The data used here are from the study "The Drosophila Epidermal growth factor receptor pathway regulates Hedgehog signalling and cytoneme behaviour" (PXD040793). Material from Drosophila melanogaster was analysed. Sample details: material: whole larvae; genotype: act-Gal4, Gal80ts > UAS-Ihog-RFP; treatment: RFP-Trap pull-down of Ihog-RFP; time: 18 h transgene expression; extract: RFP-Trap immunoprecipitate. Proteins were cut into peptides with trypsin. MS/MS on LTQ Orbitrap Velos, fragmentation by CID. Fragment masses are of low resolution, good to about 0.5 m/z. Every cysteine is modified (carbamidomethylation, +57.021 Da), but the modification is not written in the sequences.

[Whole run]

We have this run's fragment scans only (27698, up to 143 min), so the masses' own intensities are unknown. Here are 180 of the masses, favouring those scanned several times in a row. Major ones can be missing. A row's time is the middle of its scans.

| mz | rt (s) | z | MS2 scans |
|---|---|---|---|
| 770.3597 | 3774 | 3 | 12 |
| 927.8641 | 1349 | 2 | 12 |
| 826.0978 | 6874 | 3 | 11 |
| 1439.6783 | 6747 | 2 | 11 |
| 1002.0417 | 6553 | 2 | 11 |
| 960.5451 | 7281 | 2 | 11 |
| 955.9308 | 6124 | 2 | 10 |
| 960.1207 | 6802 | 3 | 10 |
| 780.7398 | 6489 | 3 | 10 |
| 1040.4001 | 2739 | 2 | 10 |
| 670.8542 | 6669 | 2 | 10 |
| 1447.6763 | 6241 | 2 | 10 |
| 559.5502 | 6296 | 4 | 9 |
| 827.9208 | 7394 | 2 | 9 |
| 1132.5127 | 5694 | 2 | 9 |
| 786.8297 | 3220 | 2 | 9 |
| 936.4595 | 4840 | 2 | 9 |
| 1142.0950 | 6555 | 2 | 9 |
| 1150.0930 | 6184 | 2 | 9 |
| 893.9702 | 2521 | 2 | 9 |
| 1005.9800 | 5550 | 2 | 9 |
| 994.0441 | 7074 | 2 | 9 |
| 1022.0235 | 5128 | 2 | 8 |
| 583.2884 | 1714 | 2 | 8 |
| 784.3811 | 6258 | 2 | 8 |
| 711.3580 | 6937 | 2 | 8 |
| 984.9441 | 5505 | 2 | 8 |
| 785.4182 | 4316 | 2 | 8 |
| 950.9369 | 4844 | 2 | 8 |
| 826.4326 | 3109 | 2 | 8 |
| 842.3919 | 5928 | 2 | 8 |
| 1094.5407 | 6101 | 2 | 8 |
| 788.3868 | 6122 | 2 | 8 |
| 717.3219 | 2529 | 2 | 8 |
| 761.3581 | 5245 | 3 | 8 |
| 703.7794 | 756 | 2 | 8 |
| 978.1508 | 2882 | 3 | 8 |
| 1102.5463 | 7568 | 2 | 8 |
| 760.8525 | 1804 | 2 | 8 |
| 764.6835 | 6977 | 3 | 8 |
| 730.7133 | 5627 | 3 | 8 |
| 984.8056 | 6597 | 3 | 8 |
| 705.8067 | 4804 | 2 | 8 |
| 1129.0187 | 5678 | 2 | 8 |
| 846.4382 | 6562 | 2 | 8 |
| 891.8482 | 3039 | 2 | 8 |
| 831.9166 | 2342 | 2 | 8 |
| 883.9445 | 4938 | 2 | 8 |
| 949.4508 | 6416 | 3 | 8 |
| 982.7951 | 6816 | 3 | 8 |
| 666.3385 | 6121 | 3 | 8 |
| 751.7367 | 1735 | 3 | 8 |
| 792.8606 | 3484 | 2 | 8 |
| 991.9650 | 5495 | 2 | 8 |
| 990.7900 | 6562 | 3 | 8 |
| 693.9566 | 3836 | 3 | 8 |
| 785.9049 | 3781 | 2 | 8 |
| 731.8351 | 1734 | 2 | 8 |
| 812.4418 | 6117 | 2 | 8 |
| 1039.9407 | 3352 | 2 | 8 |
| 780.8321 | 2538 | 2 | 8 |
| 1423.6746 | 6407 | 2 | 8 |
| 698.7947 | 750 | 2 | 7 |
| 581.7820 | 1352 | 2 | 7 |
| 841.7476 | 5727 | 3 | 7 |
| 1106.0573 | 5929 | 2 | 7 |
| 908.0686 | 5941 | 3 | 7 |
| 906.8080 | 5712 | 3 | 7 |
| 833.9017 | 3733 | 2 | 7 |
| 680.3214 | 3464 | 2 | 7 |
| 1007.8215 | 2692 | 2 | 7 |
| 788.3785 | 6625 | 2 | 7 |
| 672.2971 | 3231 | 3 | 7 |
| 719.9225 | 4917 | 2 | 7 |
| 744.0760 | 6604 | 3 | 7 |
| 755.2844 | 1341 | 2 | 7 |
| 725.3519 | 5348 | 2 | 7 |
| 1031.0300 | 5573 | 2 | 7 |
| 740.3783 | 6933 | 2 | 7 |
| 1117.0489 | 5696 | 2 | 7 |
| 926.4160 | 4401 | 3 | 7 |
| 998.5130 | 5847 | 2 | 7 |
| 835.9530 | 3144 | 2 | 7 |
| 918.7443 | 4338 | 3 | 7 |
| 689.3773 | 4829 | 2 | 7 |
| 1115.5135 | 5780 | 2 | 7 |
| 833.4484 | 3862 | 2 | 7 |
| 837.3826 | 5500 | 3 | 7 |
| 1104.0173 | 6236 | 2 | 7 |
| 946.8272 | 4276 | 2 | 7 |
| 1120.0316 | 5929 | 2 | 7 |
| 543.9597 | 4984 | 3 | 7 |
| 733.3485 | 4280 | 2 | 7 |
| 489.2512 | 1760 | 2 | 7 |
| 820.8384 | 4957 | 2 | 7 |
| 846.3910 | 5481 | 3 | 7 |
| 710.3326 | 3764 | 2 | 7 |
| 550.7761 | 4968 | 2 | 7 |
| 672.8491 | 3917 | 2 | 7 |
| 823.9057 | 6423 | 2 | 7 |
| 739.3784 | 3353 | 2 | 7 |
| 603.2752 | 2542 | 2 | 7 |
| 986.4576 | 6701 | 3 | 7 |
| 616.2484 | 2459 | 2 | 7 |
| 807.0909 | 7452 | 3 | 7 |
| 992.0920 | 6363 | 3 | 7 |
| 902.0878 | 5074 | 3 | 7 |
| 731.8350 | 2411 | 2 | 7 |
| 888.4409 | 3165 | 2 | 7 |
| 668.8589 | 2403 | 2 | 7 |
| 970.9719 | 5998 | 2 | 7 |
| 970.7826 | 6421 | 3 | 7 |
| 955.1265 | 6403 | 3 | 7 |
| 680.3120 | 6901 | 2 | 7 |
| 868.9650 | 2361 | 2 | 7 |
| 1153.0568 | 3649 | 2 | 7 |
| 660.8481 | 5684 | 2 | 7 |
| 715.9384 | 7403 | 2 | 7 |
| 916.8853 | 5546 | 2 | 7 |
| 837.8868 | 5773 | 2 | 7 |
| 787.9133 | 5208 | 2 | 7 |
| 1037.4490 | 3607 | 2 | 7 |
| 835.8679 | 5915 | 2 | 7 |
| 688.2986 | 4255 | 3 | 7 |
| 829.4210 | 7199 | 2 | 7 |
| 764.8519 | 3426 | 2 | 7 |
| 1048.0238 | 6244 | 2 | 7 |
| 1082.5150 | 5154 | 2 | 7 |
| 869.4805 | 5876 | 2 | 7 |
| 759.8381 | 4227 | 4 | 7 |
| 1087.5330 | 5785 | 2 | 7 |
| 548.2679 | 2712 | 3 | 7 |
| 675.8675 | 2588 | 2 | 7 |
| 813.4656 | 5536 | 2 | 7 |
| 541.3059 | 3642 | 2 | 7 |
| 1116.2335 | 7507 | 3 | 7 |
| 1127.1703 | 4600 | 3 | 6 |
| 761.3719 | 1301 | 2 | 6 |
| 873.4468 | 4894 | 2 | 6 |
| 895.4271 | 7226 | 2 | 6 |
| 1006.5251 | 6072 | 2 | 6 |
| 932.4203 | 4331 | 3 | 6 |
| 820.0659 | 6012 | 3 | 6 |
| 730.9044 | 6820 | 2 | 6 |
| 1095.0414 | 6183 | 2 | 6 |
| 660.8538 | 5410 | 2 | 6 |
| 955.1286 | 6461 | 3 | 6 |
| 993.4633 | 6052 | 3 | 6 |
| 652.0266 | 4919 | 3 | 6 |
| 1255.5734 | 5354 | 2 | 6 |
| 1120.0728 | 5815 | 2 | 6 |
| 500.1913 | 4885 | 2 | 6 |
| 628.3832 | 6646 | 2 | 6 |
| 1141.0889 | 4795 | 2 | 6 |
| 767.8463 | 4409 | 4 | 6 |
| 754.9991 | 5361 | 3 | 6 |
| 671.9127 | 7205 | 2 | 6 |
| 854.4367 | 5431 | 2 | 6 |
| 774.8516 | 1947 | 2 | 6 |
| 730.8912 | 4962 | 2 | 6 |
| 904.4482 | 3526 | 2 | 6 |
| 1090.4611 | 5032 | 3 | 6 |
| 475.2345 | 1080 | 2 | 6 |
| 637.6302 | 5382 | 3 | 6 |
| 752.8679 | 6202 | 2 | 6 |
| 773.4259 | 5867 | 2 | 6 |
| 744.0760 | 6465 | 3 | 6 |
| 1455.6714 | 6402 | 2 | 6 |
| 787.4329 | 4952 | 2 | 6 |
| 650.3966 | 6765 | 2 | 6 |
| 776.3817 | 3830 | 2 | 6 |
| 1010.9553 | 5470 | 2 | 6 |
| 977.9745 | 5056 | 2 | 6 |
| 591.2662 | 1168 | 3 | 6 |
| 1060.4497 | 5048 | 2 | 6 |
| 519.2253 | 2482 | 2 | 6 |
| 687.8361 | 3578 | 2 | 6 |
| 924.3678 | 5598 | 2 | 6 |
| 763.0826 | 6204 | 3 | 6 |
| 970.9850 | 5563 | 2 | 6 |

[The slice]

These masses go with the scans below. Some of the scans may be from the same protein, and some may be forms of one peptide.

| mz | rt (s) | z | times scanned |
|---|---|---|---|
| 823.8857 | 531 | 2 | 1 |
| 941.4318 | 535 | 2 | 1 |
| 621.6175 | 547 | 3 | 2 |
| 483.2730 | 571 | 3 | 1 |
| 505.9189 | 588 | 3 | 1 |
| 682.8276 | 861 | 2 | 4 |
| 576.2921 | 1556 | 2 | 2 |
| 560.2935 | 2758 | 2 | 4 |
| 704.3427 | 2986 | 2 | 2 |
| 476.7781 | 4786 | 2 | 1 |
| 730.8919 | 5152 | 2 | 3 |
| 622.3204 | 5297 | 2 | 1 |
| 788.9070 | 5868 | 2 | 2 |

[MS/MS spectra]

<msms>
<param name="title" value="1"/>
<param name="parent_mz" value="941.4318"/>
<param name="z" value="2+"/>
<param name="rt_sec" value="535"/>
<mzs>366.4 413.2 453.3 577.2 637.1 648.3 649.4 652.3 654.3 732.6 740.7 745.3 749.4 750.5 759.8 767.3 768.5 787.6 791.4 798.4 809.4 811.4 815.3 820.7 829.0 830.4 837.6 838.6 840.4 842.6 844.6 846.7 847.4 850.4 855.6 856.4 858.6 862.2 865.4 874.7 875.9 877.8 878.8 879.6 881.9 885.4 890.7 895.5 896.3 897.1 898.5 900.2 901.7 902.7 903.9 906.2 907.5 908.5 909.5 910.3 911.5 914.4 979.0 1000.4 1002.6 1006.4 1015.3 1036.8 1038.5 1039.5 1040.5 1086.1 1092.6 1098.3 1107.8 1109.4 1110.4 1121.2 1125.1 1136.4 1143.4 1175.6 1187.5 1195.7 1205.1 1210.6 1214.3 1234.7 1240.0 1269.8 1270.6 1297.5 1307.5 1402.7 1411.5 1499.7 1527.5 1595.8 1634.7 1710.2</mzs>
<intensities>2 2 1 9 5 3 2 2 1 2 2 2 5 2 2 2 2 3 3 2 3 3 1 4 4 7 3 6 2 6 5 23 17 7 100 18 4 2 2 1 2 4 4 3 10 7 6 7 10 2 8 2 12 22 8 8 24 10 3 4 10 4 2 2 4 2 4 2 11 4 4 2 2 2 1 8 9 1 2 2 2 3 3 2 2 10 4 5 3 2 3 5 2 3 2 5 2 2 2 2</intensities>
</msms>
Rank 1: TAPNSNSTATSTTANSNSR
Confidence: 99%
Protein: Probable N-acetyltransferase san (san, Q9NHD5)
Annotated peaks: 577.2 -> y(5) | 648.3 -> y(6) +A | 749.4 -> y(7) +T | 850.4 -> y(8) +T | 1038.5 -> y(10) +TS | 1109.4 -> y(11) +A | 1210.6 -> y(12) +T | 1297.5 -> y(13) +S | 1411.5 -> y(14) +N | 855.6 -> y(17)++ +PNS | 1234.7 -> b(13) | 1092.6 -> y(11)-NH3 | 846.7 -> y(17)-H2O++ | 881.9 -> y(18)-H2O++ | 1402.7 -> b(15)-NH3 | 750.5 -> y(7) 13C | 1039.5 -> y(10) 13C

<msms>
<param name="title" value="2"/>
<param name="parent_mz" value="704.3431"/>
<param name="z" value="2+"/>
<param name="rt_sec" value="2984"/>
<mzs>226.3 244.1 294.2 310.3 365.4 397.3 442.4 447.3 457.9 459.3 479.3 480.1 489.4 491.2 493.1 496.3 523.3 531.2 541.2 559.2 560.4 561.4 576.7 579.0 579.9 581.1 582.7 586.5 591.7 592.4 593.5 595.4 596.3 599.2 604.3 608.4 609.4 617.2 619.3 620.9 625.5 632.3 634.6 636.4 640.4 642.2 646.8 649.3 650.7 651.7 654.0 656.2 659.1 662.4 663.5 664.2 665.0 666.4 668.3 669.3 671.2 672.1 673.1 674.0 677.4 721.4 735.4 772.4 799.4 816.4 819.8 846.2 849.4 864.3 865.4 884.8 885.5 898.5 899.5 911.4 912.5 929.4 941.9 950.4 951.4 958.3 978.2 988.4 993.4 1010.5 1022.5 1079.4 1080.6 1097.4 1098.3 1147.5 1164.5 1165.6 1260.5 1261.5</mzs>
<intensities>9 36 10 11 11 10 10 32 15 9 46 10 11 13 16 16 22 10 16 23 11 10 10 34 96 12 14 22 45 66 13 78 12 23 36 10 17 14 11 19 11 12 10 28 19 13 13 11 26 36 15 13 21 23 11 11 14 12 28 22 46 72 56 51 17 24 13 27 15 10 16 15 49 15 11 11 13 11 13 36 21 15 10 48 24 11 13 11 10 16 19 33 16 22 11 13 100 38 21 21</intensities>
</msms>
Rank 1: AEQETQEINAFK
Confidence: 99%
Protein: FGGY carbohydrate kinase domain-containing protein (Dmel\CG11594, Q9VZJ8)
Annotated peaks: 294.2 -> y(2) +FK | 479.3 -> y(4) +NA | 592.4 -> y(5) +I | 721.4 -> y(6) +E | 849.4 -> y(7) +Q | 950.4 -> y(8) +T | 1079.4 -> y(9) +E | 604.3 -> y(10)++ +Q | 559.2 -> b(5) | 816.4 -> b(7) +QE | 929.4 -> b(8) +I | 1261.5 -> b(11) +NAF | 541.2 -> b(5)-H2O | 911.4 -> b(8)-H2O | 1097.4 -> b(10)-NH3 | 531.2 -> a(5) | 480.1 -> y(4) 13C | 560.4 -> b(5) 13C | 593.5 -> y(5) 13C | 912.5 -> b(8)-H2O 13C | 951.4 -> y(8) 13C | 1080.6 -> y(9) 13C | 1098.3 -> b(10)-NH3 13C

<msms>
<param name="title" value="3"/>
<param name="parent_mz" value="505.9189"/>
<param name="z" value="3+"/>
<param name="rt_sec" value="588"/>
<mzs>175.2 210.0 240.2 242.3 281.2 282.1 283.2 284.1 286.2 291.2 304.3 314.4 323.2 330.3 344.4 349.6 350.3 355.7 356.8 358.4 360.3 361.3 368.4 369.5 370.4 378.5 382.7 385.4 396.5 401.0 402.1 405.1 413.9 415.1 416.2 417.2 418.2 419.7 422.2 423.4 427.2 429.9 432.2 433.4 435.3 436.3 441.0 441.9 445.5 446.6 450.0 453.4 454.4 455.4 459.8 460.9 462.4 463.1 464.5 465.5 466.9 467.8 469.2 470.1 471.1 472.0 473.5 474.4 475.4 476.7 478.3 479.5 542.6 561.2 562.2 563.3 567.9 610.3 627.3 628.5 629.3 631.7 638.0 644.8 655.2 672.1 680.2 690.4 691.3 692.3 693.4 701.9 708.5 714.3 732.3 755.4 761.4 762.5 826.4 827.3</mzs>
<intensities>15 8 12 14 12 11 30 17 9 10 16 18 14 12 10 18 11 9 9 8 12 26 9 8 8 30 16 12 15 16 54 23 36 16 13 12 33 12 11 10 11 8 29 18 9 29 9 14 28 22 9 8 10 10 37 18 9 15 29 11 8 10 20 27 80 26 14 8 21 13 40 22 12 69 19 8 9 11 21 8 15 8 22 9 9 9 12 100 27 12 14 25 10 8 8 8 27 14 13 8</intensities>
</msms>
Rank 1: LKEQQQAEEQER
Confidence: 99%
Protein: Myosin heavy chain 95F (jar, Q01989)
Annotated peaks: 175.2 -> y(1) +R | 432.2 -> y(3) +QE | 561.2 -> y(4) +E | 690.4 -> y(5) +E | 761.4 -> y(6) +A | 638.0 -> y(10)++ | 701.9 -> y(11)++ +K | 242.3 -> b(2) +LK | 627.3 -> b(5) +EQQ | 755.4 -> b(6) +Q | 826.4 -> b(7) +A | 413.9 -> b(7)++ | 478.3 -> b(8)++ +E | 562.2 -> y(4) 13C | 628.5 -> b(5) 13C | 691.3 -> y(5) 13C | 762.5 -> y(6) 13C | 827.3 -> b(7) 13C

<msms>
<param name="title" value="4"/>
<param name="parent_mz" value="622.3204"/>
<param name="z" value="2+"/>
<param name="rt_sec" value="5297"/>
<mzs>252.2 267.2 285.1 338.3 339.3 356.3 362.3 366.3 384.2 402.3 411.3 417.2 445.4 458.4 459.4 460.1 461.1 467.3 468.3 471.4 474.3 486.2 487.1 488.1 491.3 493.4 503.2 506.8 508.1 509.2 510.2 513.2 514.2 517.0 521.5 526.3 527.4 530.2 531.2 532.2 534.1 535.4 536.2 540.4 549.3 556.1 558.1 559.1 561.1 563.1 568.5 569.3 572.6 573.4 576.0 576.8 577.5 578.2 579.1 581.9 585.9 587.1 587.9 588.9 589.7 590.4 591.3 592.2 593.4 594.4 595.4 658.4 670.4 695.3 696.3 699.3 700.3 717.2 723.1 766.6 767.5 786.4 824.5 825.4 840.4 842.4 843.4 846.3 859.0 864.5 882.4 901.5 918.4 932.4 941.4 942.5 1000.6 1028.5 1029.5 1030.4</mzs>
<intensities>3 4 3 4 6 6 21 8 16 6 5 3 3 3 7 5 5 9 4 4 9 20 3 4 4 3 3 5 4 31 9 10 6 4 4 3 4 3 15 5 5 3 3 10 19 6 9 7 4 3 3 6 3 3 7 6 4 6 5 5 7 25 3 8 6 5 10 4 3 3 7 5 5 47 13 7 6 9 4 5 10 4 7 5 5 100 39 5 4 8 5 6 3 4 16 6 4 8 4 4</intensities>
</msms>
Rank 1: AGSSVFSVFSQK
Confidence: 99%
Protein: Myosin regulatory light chain 2 (Mlc2, P18432)
Annotated peaks: 362.3 -> y(3) +SQK | 509.2 -> y(4) +F | 695.3 -> y(6) +SV | 842.4 -> y(7) +F | 941.4 -> y(8) +V | 1028.5 -> y(9) +S | 587.1 -> y(11)++ +GS | 882.4 -> b(9) | 591.3 -> y(5)-NH3 | 285.1 -> b(4)-H2O | 384.2 -> b(5)-H2O | 531.2 -> b(6)-H2O | 717.2 -> b(8)-H2O | 864.5 -> b(9)-H2O | 549.3 -> b(6) or y(10)-H2O++ | 510.2 -> y(4) 13C | 532.2 -> b(6)-H2O 13C | 592.2 -> y(5)-NH3 13C | 696.3 -> y(6) 13C | 843.4 -> y(7) 13C | 942.5 -> y(8) 13C | 1029.5 -> y(9) 13C

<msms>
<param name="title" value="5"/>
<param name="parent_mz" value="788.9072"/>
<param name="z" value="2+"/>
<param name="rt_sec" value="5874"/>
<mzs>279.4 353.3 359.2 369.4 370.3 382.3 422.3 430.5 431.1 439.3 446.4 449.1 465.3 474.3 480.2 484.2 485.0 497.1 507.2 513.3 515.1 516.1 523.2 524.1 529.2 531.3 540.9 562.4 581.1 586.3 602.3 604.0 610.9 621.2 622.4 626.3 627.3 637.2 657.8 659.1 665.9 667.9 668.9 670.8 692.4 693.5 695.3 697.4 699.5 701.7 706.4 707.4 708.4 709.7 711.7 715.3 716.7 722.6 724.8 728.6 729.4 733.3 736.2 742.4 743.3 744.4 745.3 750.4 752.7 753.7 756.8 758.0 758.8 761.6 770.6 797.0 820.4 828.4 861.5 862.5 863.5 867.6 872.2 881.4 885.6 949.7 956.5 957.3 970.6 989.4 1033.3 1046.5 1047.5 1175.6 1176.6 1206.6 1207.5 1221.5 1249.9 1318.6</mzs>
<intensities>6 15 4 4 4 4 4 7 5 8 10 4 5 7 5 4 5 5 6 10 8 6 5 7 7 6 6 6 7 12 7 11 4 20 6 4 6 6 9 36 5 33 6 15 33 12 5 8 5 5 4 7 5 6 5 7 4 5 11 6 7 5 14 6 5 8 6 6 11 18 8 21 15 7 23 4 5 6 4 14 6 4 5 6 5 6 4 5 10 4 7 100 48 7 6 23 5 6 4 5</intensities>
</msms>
Rank 1: EIQCPSGLAFDVIK
Confidence: 99%
Protein: Helmsman (verm, Q06RG9)
Annotated peaks: 359.2 -> y(3) +VIK | 474.3 -> y(4) +D | 621.2 -> y(5) +F | 692.4 -> y(6) +A | 862.5 -> y(8) +GL | 1046.5 -> y(10) +PS | 1206.6 -> y(11) +C | 604.0 -> y(11)++ | 667.9 -> y(12)++ +Q | 724.8 -> y(13)++ +I | 531.3 -> b(4) | 715.3 -> b(6) +PS | 885.6 -> b(8) +GL | 956.5 -> b(9) +A | 659.1 -> y(12)-H2O++ | 353.3 -> b(3)-H2O | 513.3 -> b(4)-H2O | 744.4 -> a(7) | 622.4 -> y(5) 13C | 693.5 -> y(6) 13C | 863.5 -> y(8) 13C | 1047.5 -> y(10) 13C | 1207.5 -> y(11) 13C

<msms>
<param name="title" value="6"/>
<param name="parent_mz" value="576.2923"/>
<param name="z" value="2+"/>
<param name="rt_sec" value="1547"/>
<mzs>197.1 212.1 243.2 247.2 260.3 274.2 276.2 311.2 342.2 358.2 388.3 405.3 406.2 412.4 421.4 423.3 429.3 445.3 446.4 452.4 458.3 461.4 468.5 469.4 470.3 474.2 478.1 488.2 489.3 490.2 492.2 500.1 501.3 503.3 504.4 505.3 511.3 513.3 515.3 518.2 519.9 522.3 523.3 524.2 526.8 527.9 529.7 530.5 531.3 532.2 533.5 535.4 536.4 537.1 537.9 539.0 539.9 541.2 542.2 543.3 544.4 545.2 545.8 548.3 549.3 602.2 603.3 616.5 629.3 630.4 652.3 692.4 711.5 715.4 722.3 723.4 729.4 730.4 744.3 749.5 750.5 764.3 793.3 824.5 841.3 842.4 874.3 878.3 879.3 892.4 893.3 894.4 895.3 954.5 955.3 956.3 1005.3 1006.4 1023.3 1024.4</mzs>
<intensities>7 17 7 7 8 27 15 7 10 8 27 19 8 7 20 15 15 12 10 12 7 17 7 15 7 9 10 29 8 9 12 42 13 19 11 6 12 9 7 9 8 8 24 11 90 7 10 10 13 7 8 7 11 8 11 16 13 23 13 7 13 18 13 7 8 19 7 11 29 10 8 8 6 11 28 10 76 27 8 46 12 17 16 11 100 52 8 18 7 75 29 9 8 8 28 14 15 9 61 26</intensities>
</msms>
Rank 1: VPNPDEPEVR
Confidence: 90%
Protein: Uncharacterized protein, isoform C (Dmel\CG6454, Q8IMW9)
Annotated peaks: 274.2 -> y(2) +VR | 500.1 -> y(4) +PE | 629.3 -> y(5) +E | 744.3 -> y(6) +D | 841.3 -> y(7) +P | 421.4 -> y(7)++ | 955.3 -> y(8) +N | 526.8 -> y(9)++ +P | 197.1 -> b(2) +VP | 311.2 -> b(3) +N | 523.3 -> b(5) +PD | 652.3 -> b(6) +E | 749.5 -> b(7) +P | 878.3 -> b(8) +E | 501.3 -> y(4) 13C | 524.2 -> b(5) 13C | 630.4 -> y(5) 13C | 750.5 -> b(7) 13C | 842.4 -> y(7) 13C | 879.3 -> b(8) 13C | 956.3 -> y(8) 13C

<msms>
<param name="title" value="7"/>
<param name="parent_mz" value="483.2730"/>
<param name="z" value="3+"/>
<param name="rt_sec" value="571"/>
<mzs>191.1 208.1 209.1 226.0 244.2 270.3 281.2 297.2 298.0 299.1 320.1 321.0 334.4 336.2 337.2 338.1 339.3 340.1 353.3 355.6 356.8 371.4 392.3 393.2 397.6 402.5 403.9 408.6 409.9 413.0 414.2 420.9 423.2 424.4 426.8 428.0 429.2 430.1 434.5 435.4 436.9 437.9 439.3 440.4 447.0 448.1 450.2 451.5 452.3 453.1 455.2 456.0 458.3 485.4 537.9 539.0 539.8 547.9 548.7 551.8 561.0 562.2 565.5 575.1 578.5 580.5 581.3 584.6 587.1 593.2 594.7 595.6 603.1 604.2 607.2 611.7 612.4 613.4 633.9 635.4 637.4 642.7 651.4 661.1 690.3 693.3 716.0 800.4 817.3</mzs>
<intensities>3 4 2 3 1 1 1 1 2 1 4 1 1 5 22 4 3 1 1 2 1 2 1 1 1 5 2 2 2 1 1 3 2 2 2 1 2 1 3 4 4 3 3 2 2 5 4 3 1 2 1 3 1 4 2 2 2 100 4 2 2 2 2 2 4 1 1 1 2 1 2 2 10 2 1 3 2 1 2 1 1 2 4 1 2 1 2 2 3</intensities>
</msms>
Rank 1: QPQPQQQKPLQK
Confidence: 99%
Protein: 5' nucleotidase B, isoform E (Nt5b, Q9VWV4)
Annotated peaks: 485.4 -> y(4) | 435.4 -> y(7)++ +QQK | 547.9 -> y(9)++ +PQ | 451.5 -> b(4) | 603.1 -> y(10)-H2O++ | 208.1 -> b(2)-H2O | 336.2 -> b(3)-H2O | 337.2 -> b(3)-NH3 | 452.3 -> b(4) 13C

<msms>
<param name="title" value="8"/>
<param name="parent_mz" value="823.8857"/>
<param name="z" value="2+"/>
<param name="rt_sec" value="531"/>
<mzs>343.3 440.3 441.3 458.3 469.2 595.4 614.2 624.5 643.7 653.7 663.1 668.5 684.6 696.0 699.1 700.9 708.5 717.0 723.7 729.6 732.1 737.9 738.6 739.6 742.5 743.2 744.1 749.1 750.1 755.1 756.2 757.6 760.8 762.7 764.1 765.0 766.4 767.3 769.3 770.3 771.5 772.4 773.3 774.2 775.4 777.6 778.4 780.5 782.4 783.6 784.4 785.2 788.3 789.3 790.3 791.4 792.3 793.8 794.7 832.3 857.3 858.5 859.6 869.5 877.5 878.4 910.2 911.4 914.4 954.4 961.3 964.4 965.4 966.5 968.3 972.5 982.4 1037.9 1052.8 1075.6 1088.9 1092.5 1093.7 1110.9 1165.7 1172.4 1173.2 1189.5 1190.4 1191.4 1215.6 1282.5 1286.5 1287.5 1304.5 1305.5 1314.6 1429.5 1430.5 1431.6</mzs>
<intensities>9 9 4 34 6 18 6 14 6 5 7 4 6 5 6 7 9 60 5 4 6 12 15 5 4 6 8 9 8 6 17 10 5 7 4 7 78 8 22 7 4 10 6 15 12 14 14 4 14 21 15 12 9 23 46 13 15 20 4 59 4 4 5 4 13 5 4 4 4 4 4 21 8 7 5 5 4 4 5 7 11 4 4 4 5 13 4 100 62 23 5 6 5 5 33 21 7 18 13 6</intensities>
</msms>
Rank 1: DVKDPQSSGSQANDAK
Confidence: 99%
Protein: AT18503p (CG11184, Q6NN82)
Annotated peaks: 790.3 -> y(8) | 877.5 -> y(9) +S | 964.4 -> y(10) +S | 1092.5 -> y(11) +Q | 1189.5 -> y(12) +P | 595.4 -> y(12)++ | 1304.5 -> y(13) +D | 717.0 -> y(14)++ +K | 766.4 -> y(15)++ +V | 343.3 -> b(3) +DVK | 458.3 -> b(4) +D | 770.3 -> b(7) +PQS | 857.3 -> b(8) +S | 914.4 -> b(9) +G | 1314.6 -> b(13) | 1429.5 -> b(14) +D | 1172.4 -> y(12)-NH3 | 1287.5 -> y(13)-NH3 | 440.3 -> b(4)-H2O | 771.5 -> b(7) 13C | 791.4 -> y(8) 13C | 878.4 -> y(9) 13C | 965.4 -> y(10) 13C | 1190.4 -> y(12) 13C | 1305.5 -> y(13) 13C | 1430.5 -> b(14) 13C

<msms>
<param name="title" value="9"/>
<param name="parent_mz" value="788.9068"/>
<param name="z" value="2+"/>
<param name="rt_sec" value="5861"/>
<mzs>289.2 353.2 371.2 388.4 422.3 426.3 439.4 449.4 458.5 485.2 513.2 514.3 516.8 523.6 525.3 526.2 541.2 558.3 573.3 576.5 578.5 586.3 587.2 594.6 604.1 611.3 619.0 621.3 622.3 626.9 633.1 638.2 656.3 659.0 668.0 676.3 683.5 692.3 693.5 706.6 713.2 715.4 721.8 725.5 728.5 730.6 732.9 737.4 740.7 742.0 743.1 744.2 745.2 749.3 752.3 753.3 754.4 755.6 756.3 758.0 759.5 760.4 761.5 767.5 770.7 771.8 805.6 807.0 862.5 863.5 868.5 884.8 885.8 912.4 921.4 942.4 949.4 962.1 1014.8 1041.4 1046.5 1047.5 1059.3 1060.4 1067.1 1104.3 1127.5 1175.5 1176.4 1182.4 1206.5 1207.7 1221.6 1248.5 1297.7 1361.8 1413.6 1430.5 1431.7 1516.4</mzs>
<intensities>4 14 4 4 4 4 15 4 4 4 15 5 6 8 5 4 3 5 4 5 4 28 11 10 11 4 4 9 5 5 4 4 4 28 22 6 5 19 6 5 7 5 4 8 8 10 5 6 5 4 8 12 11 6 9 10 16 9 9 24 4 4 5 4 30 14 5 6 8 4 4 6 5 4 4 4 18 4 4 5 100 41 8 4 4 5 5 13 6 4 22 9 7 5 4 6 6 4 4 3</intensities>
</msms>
The same precursor as scan 5 and at about the same time. The peaks in common include that scan's y(5), y(6), y(8), y(10), y(11) and y(12)++.
Rank 1: EIQCPSGLAFDVIK
Confidence: 99%
Protein: Helmsman (verm, Q06RG9)
Annotated peaks: 621.3 -> y(5) | 692.3 -> y(6) +A | 862.5 -> y(8) +GL | 949.4 -> y(9) +S | 1046.5 -> y(10) +P | 1206.5 -> y(11) +C | 668.0 -> y(12)++ +Q | 371.2 -> b(3) +EIQ | 1430.5 -> b(13) | 353.2 -> b(3)-H2O | 513.2 -> b(4)-H2O | 611.3 -> b(5)-NH3 | 1413.6 -> b(13)-NH3 | 744.2 -> a(7) | 514.3 -> b(4)-H2O 13C | 622.3 -> y(5) 13C | 693.5 -> y(6) 13C | 863.5 -> y(8) 13C | 1047.5 -> y(10) 13C | 1207.7 -> y(11) 13C

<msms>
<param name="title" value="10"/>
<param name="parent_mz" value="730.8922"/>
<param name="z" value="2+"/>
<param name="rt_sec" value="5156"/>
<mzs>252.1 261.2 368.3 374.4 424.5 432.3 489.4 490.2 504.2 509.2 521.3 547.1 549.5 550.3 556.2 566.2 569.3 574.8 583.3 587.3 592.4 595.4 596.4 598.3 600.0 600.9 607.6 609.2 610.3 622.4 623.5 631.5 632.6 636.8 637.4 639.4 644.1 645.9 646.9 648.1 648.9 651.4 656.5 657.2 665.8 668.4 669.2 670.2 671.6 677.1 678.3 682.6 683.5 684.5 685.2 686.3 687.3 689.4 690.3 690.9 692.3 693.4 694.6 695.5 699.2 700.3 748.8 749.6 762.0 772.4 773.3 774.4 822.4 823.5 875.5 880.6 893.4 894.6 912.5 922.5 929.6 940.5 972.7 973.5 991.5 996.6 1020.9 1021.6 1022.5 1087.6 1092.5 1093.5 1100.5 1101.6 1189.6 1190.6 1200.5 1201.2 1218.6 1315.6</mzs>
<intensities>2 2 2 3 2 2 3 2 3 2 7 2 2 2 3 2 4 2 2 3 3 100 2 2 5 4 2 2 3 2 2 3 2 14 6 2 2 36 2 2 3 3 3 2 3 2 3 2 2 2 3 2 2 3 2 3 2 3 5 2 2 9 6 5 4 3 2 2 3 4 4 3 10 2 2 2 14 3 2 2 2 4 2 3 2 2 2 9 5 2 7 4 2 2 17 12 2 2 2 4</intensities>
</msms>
Rank 1: GLTPAQAETAFLNK
Confidence: 99%
Protein: Moesin/ezrin/radixin homolog 1 (yrt, Q9VFU8)
Annotated peaks: 261.2 -> y(2) +NK | 374.4 -> y(3) +L | 521.3 -> y(4) +F | 592.4 -> y(5) +A | 693.4 -> y(6) +T | 822.4 -> y(7) +E | 893.4 -> y(8) +A | 1021.6 -> y(9) +Q | 1092.5 -> y(10) +A | 1189.6 -> y(11) +P | 595.4 -> y(11)++ | 645.9 -> y(12)++ +T | 940.5 -> b(10) | 1087.6 -> b(11) +F | 504.2 -> y(4)-NH3 | 875.5 -> y(8)-H2O | 636.8 -> y(12)-H2O++ | 622.4 -> b(7)-NH3 | 823.5 -> y(7) 13C | 894.6 -> y(8) 13C | 1022.5 -> y(9) 13C | 1093.5 -> y(10) 13C | 1190.6 -> y(11) 13C

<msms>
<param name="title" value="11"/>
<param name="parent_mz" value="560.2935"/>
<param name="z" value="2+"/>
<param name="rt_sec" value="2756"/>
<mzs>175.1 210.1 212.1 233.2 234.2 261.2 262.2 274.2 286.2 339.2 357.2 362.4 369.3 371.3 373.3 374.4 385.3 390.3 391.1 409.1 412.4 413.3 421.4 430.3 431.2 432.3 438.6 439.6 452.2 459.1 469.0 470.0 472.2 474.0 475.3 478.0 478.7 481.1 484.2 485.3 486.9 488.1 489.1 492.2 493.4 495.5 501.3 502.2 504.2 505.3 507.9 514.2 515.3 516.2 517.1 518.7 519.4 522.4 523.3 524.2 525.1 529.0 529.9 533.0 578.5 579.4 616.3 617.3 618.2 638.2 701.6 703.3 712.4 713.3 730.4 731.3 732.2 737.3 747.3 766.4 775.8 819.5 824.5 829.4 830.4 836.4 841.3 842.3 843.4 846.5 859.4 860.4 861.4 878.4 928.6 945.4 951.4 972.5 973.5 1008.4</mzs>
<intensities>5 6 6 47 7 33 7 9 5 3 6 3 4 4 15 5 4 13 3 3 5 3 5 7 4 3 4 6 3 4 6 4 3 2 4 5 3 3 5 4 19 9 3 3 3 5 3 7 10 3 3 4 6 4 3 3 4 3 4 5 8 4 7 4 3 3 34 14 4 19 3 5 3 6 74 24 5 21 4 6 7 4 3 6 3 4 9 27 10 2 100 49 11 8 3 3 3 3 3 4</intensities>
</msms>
Rank 1: FLENGGEVVR
Confidence: 99%
Protein: FI02859p (CG12338-RA, B5RIJ4)
Annotated peaks: 175.1 -> y(1) +R | 274.2 -> y(2) +V | 373.3 -> y(3) +V | 502.2 -> y(4) +E | 616.3 -> y(6) +GG | 730.4 -> y(7) +N | 859.4 -> y(8) +E | 972.5 -> y(9) +L | 486.9 -> y(9)++ | 261.2 -> b(2) +FL | 390.3 -> b(3) +E | 504.2 -> b(4) +N | 747.3 -> b(7) +GGE | 846.5 -> b(8) +V | 484.2 -> y(4)-H2O | 712.4 -> y(7)-H2O | 713.3 -> y(7)-NH3 | 841.3 -> y(8)-H2O | 842.3 -> y(8)-NH3 | 829.4 -> b(8)-NH3 | 233.2 -> a(2) | 374.4 -> y(3) 13C | 391.1 -> b(3) 13C | 505.3 -> b(4) 13C | 617.3 -> y(6) 13C | 731.3 -> y(7) 13C | 830.4 -> b(8)-NH3 13C | 843.4 -> y(8)-NH3 13C | 860.4 -> y(8) 13C

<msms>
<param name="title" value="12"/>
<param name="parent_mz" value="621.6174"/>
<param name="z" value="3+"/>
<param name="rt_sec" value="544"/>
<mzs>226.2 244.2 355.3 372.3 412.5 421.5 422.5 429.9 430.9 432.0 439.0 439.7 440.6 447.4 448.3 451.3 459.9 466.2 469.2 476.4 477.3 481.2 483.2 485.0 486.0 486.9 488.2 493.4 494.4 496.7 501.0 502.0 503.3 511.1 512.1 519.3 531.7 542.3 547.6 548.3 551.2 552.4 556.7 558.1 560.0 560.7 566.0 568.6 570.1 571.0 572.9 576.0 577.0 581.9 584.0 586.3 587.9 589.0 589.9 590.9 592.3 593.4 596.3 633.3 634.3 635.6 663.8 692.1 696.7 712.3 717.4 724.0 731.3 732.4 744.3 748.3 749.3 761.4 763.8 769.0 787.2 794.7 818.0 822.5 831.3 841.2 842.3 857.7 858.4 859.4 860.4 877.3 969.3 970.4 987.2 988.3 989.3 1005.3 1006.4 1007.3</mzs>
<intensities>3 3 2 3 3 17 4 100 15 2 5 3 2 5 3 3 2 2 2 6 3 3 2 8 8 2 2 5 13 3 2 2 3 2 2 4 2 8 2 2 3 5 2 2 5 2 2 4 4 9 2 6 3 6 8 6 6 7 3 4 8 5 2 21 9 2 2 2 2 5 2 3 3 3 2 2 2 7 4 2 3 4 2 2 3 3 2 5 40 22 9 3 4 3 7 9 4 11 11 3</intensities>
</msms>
Rank 1: TTSQTDNEQPQGETAQK
Confidence: 99%
Protein: LD30155p (lost, Q9VN21)
Annotated peaks: 633.3 -> y(6) | 761.4 -> y(7) +Q | 858.4 -> y(8) +P | 429.9 -> y(8)++ | 519.3 -> b(5) | 748.3 -> b(7) +DN | 877.3 -> b(8) +E | 1005.3 -> b(9) +Q | 485.0 -> y(9)-H2O++ | 859.4 -> y(8) 13C

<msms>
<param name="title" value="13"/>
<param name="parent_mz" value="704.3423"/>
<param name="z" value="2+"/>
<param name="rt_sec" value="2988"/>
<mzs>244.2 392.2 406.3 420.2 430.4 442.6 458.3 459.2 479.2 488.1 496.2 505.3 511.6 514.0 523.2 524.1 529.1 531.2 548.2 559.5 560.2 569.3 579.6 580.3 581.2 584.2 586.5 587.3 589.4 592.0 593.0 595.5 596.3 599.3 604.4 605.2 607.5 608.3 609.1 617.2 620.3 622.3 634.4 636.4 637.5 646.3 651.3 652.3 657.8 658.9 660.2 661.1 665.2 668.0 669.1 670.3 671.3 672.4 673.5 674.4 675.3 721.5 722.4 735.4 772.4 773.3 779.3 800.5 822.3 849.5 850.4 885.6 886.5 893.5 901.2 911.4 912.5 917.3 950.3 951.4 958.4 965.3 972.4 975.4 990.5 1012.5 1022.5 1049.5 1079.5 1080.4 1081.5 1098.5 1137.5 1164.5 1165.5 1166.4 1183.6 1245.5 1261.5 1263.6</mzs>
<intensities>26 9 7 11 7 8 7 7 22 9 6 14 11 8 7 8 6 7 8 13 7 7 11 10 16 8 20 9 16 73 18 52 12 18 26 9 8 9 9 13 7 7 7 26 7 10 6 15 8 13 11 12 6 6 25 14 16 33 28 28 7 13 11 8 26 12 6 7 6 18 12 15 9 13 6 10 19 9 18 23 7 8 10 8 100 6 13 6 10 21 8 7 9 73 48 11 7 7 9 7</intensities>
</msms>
Same precursor as scan 2 and at about the same time. The peaks in common include that scan's b(11), y(4), y(5), y(6), y(7), y(8), y(9) and y(10)++.
Rank 1: AEQETQEINAFK
Confidence: 99%
Protein: FGGY carbohydrate kinase domain-containing protein (Dmel\CG11594, Q9VZJ8)
Annotated peaks: 479.2 -> y(4) | 592.0 -> y(5) +I | 721.5 -> y(6) +E | 849.5 -> y(7) +Q | 950.3 -> y(8) +T | 1079.5 -> y(9) +E | 604.4 -> y(10)++ +Q | 458.3 -> b(4) | 1261.5 -> b(11) | 595.5 -> y(10)-H2O++ | 911.4 -> b(8)-H2O | 669.1 -> b(6)-H2O or y(11)++ | 593.0 -> y(5) 13C | 850.4 -> y(7) 13C

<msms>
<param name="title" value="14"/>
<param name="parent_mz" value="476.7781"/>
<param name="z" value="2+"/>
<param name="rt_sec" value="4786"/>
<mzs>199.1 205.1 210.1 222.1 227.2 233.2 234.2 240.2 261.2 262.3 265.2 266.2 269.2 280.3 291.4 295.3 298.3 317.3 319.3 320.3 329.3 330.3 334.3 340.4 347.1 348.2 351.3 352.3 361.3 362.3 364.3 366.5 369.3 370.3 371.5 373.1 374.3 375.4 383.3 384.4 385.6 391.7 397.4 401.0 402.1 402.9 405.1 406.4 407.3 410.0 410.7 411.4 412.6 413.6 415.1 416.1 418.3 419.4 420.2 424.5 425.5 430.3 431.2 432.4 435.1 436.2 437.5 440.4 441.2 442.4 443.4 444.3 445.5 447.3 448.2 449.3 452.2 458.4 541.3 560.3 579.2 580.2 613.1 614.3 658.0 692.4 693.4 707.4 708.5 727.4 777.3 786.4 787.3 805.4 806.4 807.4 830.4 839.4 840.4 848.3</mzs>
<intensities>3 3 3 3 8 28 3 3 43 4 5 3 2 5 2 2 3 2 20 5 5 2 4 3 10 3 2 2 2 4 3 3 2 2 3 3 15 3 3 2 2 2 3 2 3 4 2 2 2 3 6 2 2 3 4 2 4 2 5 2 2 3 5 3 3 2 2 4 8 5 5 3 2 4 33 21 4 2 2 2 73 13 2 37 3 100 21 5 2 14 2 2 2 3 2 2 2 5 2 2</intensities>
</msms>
Rank 1: LFLPYATK
Confidence: 85%
Next best: anything else 15%
Protein: FI02859p (CG12338-RA, B5RIJ4)
Annotated peaks: 319.3 -> y(3) +ATK | 579.2 -> y(5) +PY | 692.4 -> y(6) +L | 347.1 -> y(6)++ | 839.4 -> y(7) +F | 261.2 -> b(2) +LF | 374.3 -> b(3) +L | 233.2 -> a(2) | 375.4 -> b(3) 13C | 580.2 -> y(5) 13C | 693.4 -> y(6) 13C | 840.4 -> y(7) 13C

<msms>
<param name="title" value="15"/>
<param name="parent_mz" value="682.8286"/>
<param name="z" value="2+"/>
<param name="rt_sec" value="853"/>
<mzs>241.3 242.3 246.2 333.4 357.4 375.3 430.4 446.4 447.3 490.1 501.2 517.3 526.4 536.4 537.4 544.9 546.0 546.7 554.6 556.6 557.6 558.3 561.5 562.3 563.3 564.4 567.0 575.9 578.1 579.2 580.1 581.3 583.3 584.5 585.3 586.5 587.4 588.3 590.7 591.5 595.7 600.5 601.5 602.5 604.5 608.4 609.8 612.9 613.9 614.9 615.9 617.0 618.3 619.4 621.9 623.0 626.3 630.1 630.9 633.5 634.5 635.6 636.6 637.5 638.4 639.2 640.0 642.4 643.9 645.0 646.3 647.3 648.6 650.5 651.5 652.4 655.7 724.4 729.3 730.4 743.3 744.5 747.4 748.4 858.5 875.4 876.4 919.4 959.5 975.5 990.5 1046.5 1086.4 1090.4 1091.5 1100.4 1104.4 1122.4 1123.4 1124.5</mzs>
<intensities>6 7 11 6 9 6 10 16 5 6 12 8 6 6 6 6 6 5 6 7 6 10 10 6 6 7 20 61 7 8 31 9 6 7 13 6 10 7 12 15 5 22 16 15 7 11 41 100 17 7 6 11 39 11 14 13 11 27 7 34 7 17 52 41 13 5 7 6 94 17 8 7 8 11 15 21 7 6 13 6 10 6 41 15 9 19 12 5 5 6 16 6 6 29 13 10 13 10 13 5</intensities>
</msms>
Rank 1: VDCDKETAIASR
Confidence: 99%
Protein: Endoplasmic reticulum protein 44, isoform A (ERp44, Q95TL8)
Annotated peaks: 446.4 -> y(4) | 517.3 -> y(5) +A | 618.3 -> y(6) +T | 747.4 -> y(7) +E | 875.4 -> y(8) +K | 990.5 -> y(9) +D | 575.9 -> y(10)++ +C | 633.5 -> y(11)++ +D | 490.1 -> b(4) | 919.4 -> b(8) | 858.5 -> y(8)-NH3 | 729.3 -> b(6)-H2O | 1086.4 -> b(10)-NH3 | 447.3 -> y(4) 13C | 619.4 -> y(6) 13C | 748.4 -> y(7) 13C | 876.4 -> y(8) 13C

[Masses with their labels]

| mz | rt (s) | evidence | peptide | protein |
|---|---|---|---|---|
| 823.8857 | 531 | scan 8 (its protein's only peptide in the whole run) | DVKDPQSSGSQANDAK | AT18503p (Q6NN82) (rests on one peptide) |
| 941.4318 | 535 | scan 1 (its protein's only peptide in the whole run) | TAPNSNSTATSTTANSNSR | san (rests on one peptide) |
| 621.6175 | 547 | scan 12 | TTSQTDNEQPQGETAQK | lost |
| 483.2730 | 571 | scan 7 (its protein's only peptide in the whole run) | QPQPQQQKPLQK | Nt5b (rests on one peptide) |
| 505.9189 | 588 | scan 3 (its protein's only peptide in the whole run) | LKEQQQAEEQER | jar (rests on one peptide) |
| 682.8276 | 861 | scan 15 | VDCDKETAIASR | ERp44 |
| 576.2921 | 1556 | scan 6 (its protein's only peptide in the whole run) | VPNPDEPEVR | Uncharacterized protein, isoform C (Q8IMW9) (rests on one peptide) |
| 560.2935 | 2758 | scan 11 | FLENGGEVVR | FI02859p (B5RIJ4) |
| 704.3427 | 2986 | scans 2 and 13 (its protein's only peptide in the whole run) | AEQETQEINAFK | FGGY carbohydrate kinase domain-containing protein (Q9VZJ8) (rests on one peptide) |
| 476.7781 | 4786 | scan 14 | LFLPYATK | FI02859p (B5RIJ4) |
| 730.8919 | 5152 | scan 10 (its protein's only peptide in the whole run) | GLTPAQAETAFLNK | yrt (rests on one peptide) |
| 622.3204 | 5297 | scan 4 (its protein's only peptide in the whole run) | AGSSVFSVFSQK | Mlc2 (rests on one peptide) |
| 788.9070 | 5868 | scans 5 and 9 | EIQCPSGLAFDVIK | verm |

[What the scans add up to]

- Scans 11 and 14: 2 peptides of FI02859p (CG12338-RA, B5RIJ4). These scans cover residues 162-169 and 171-180 of its 352 residues.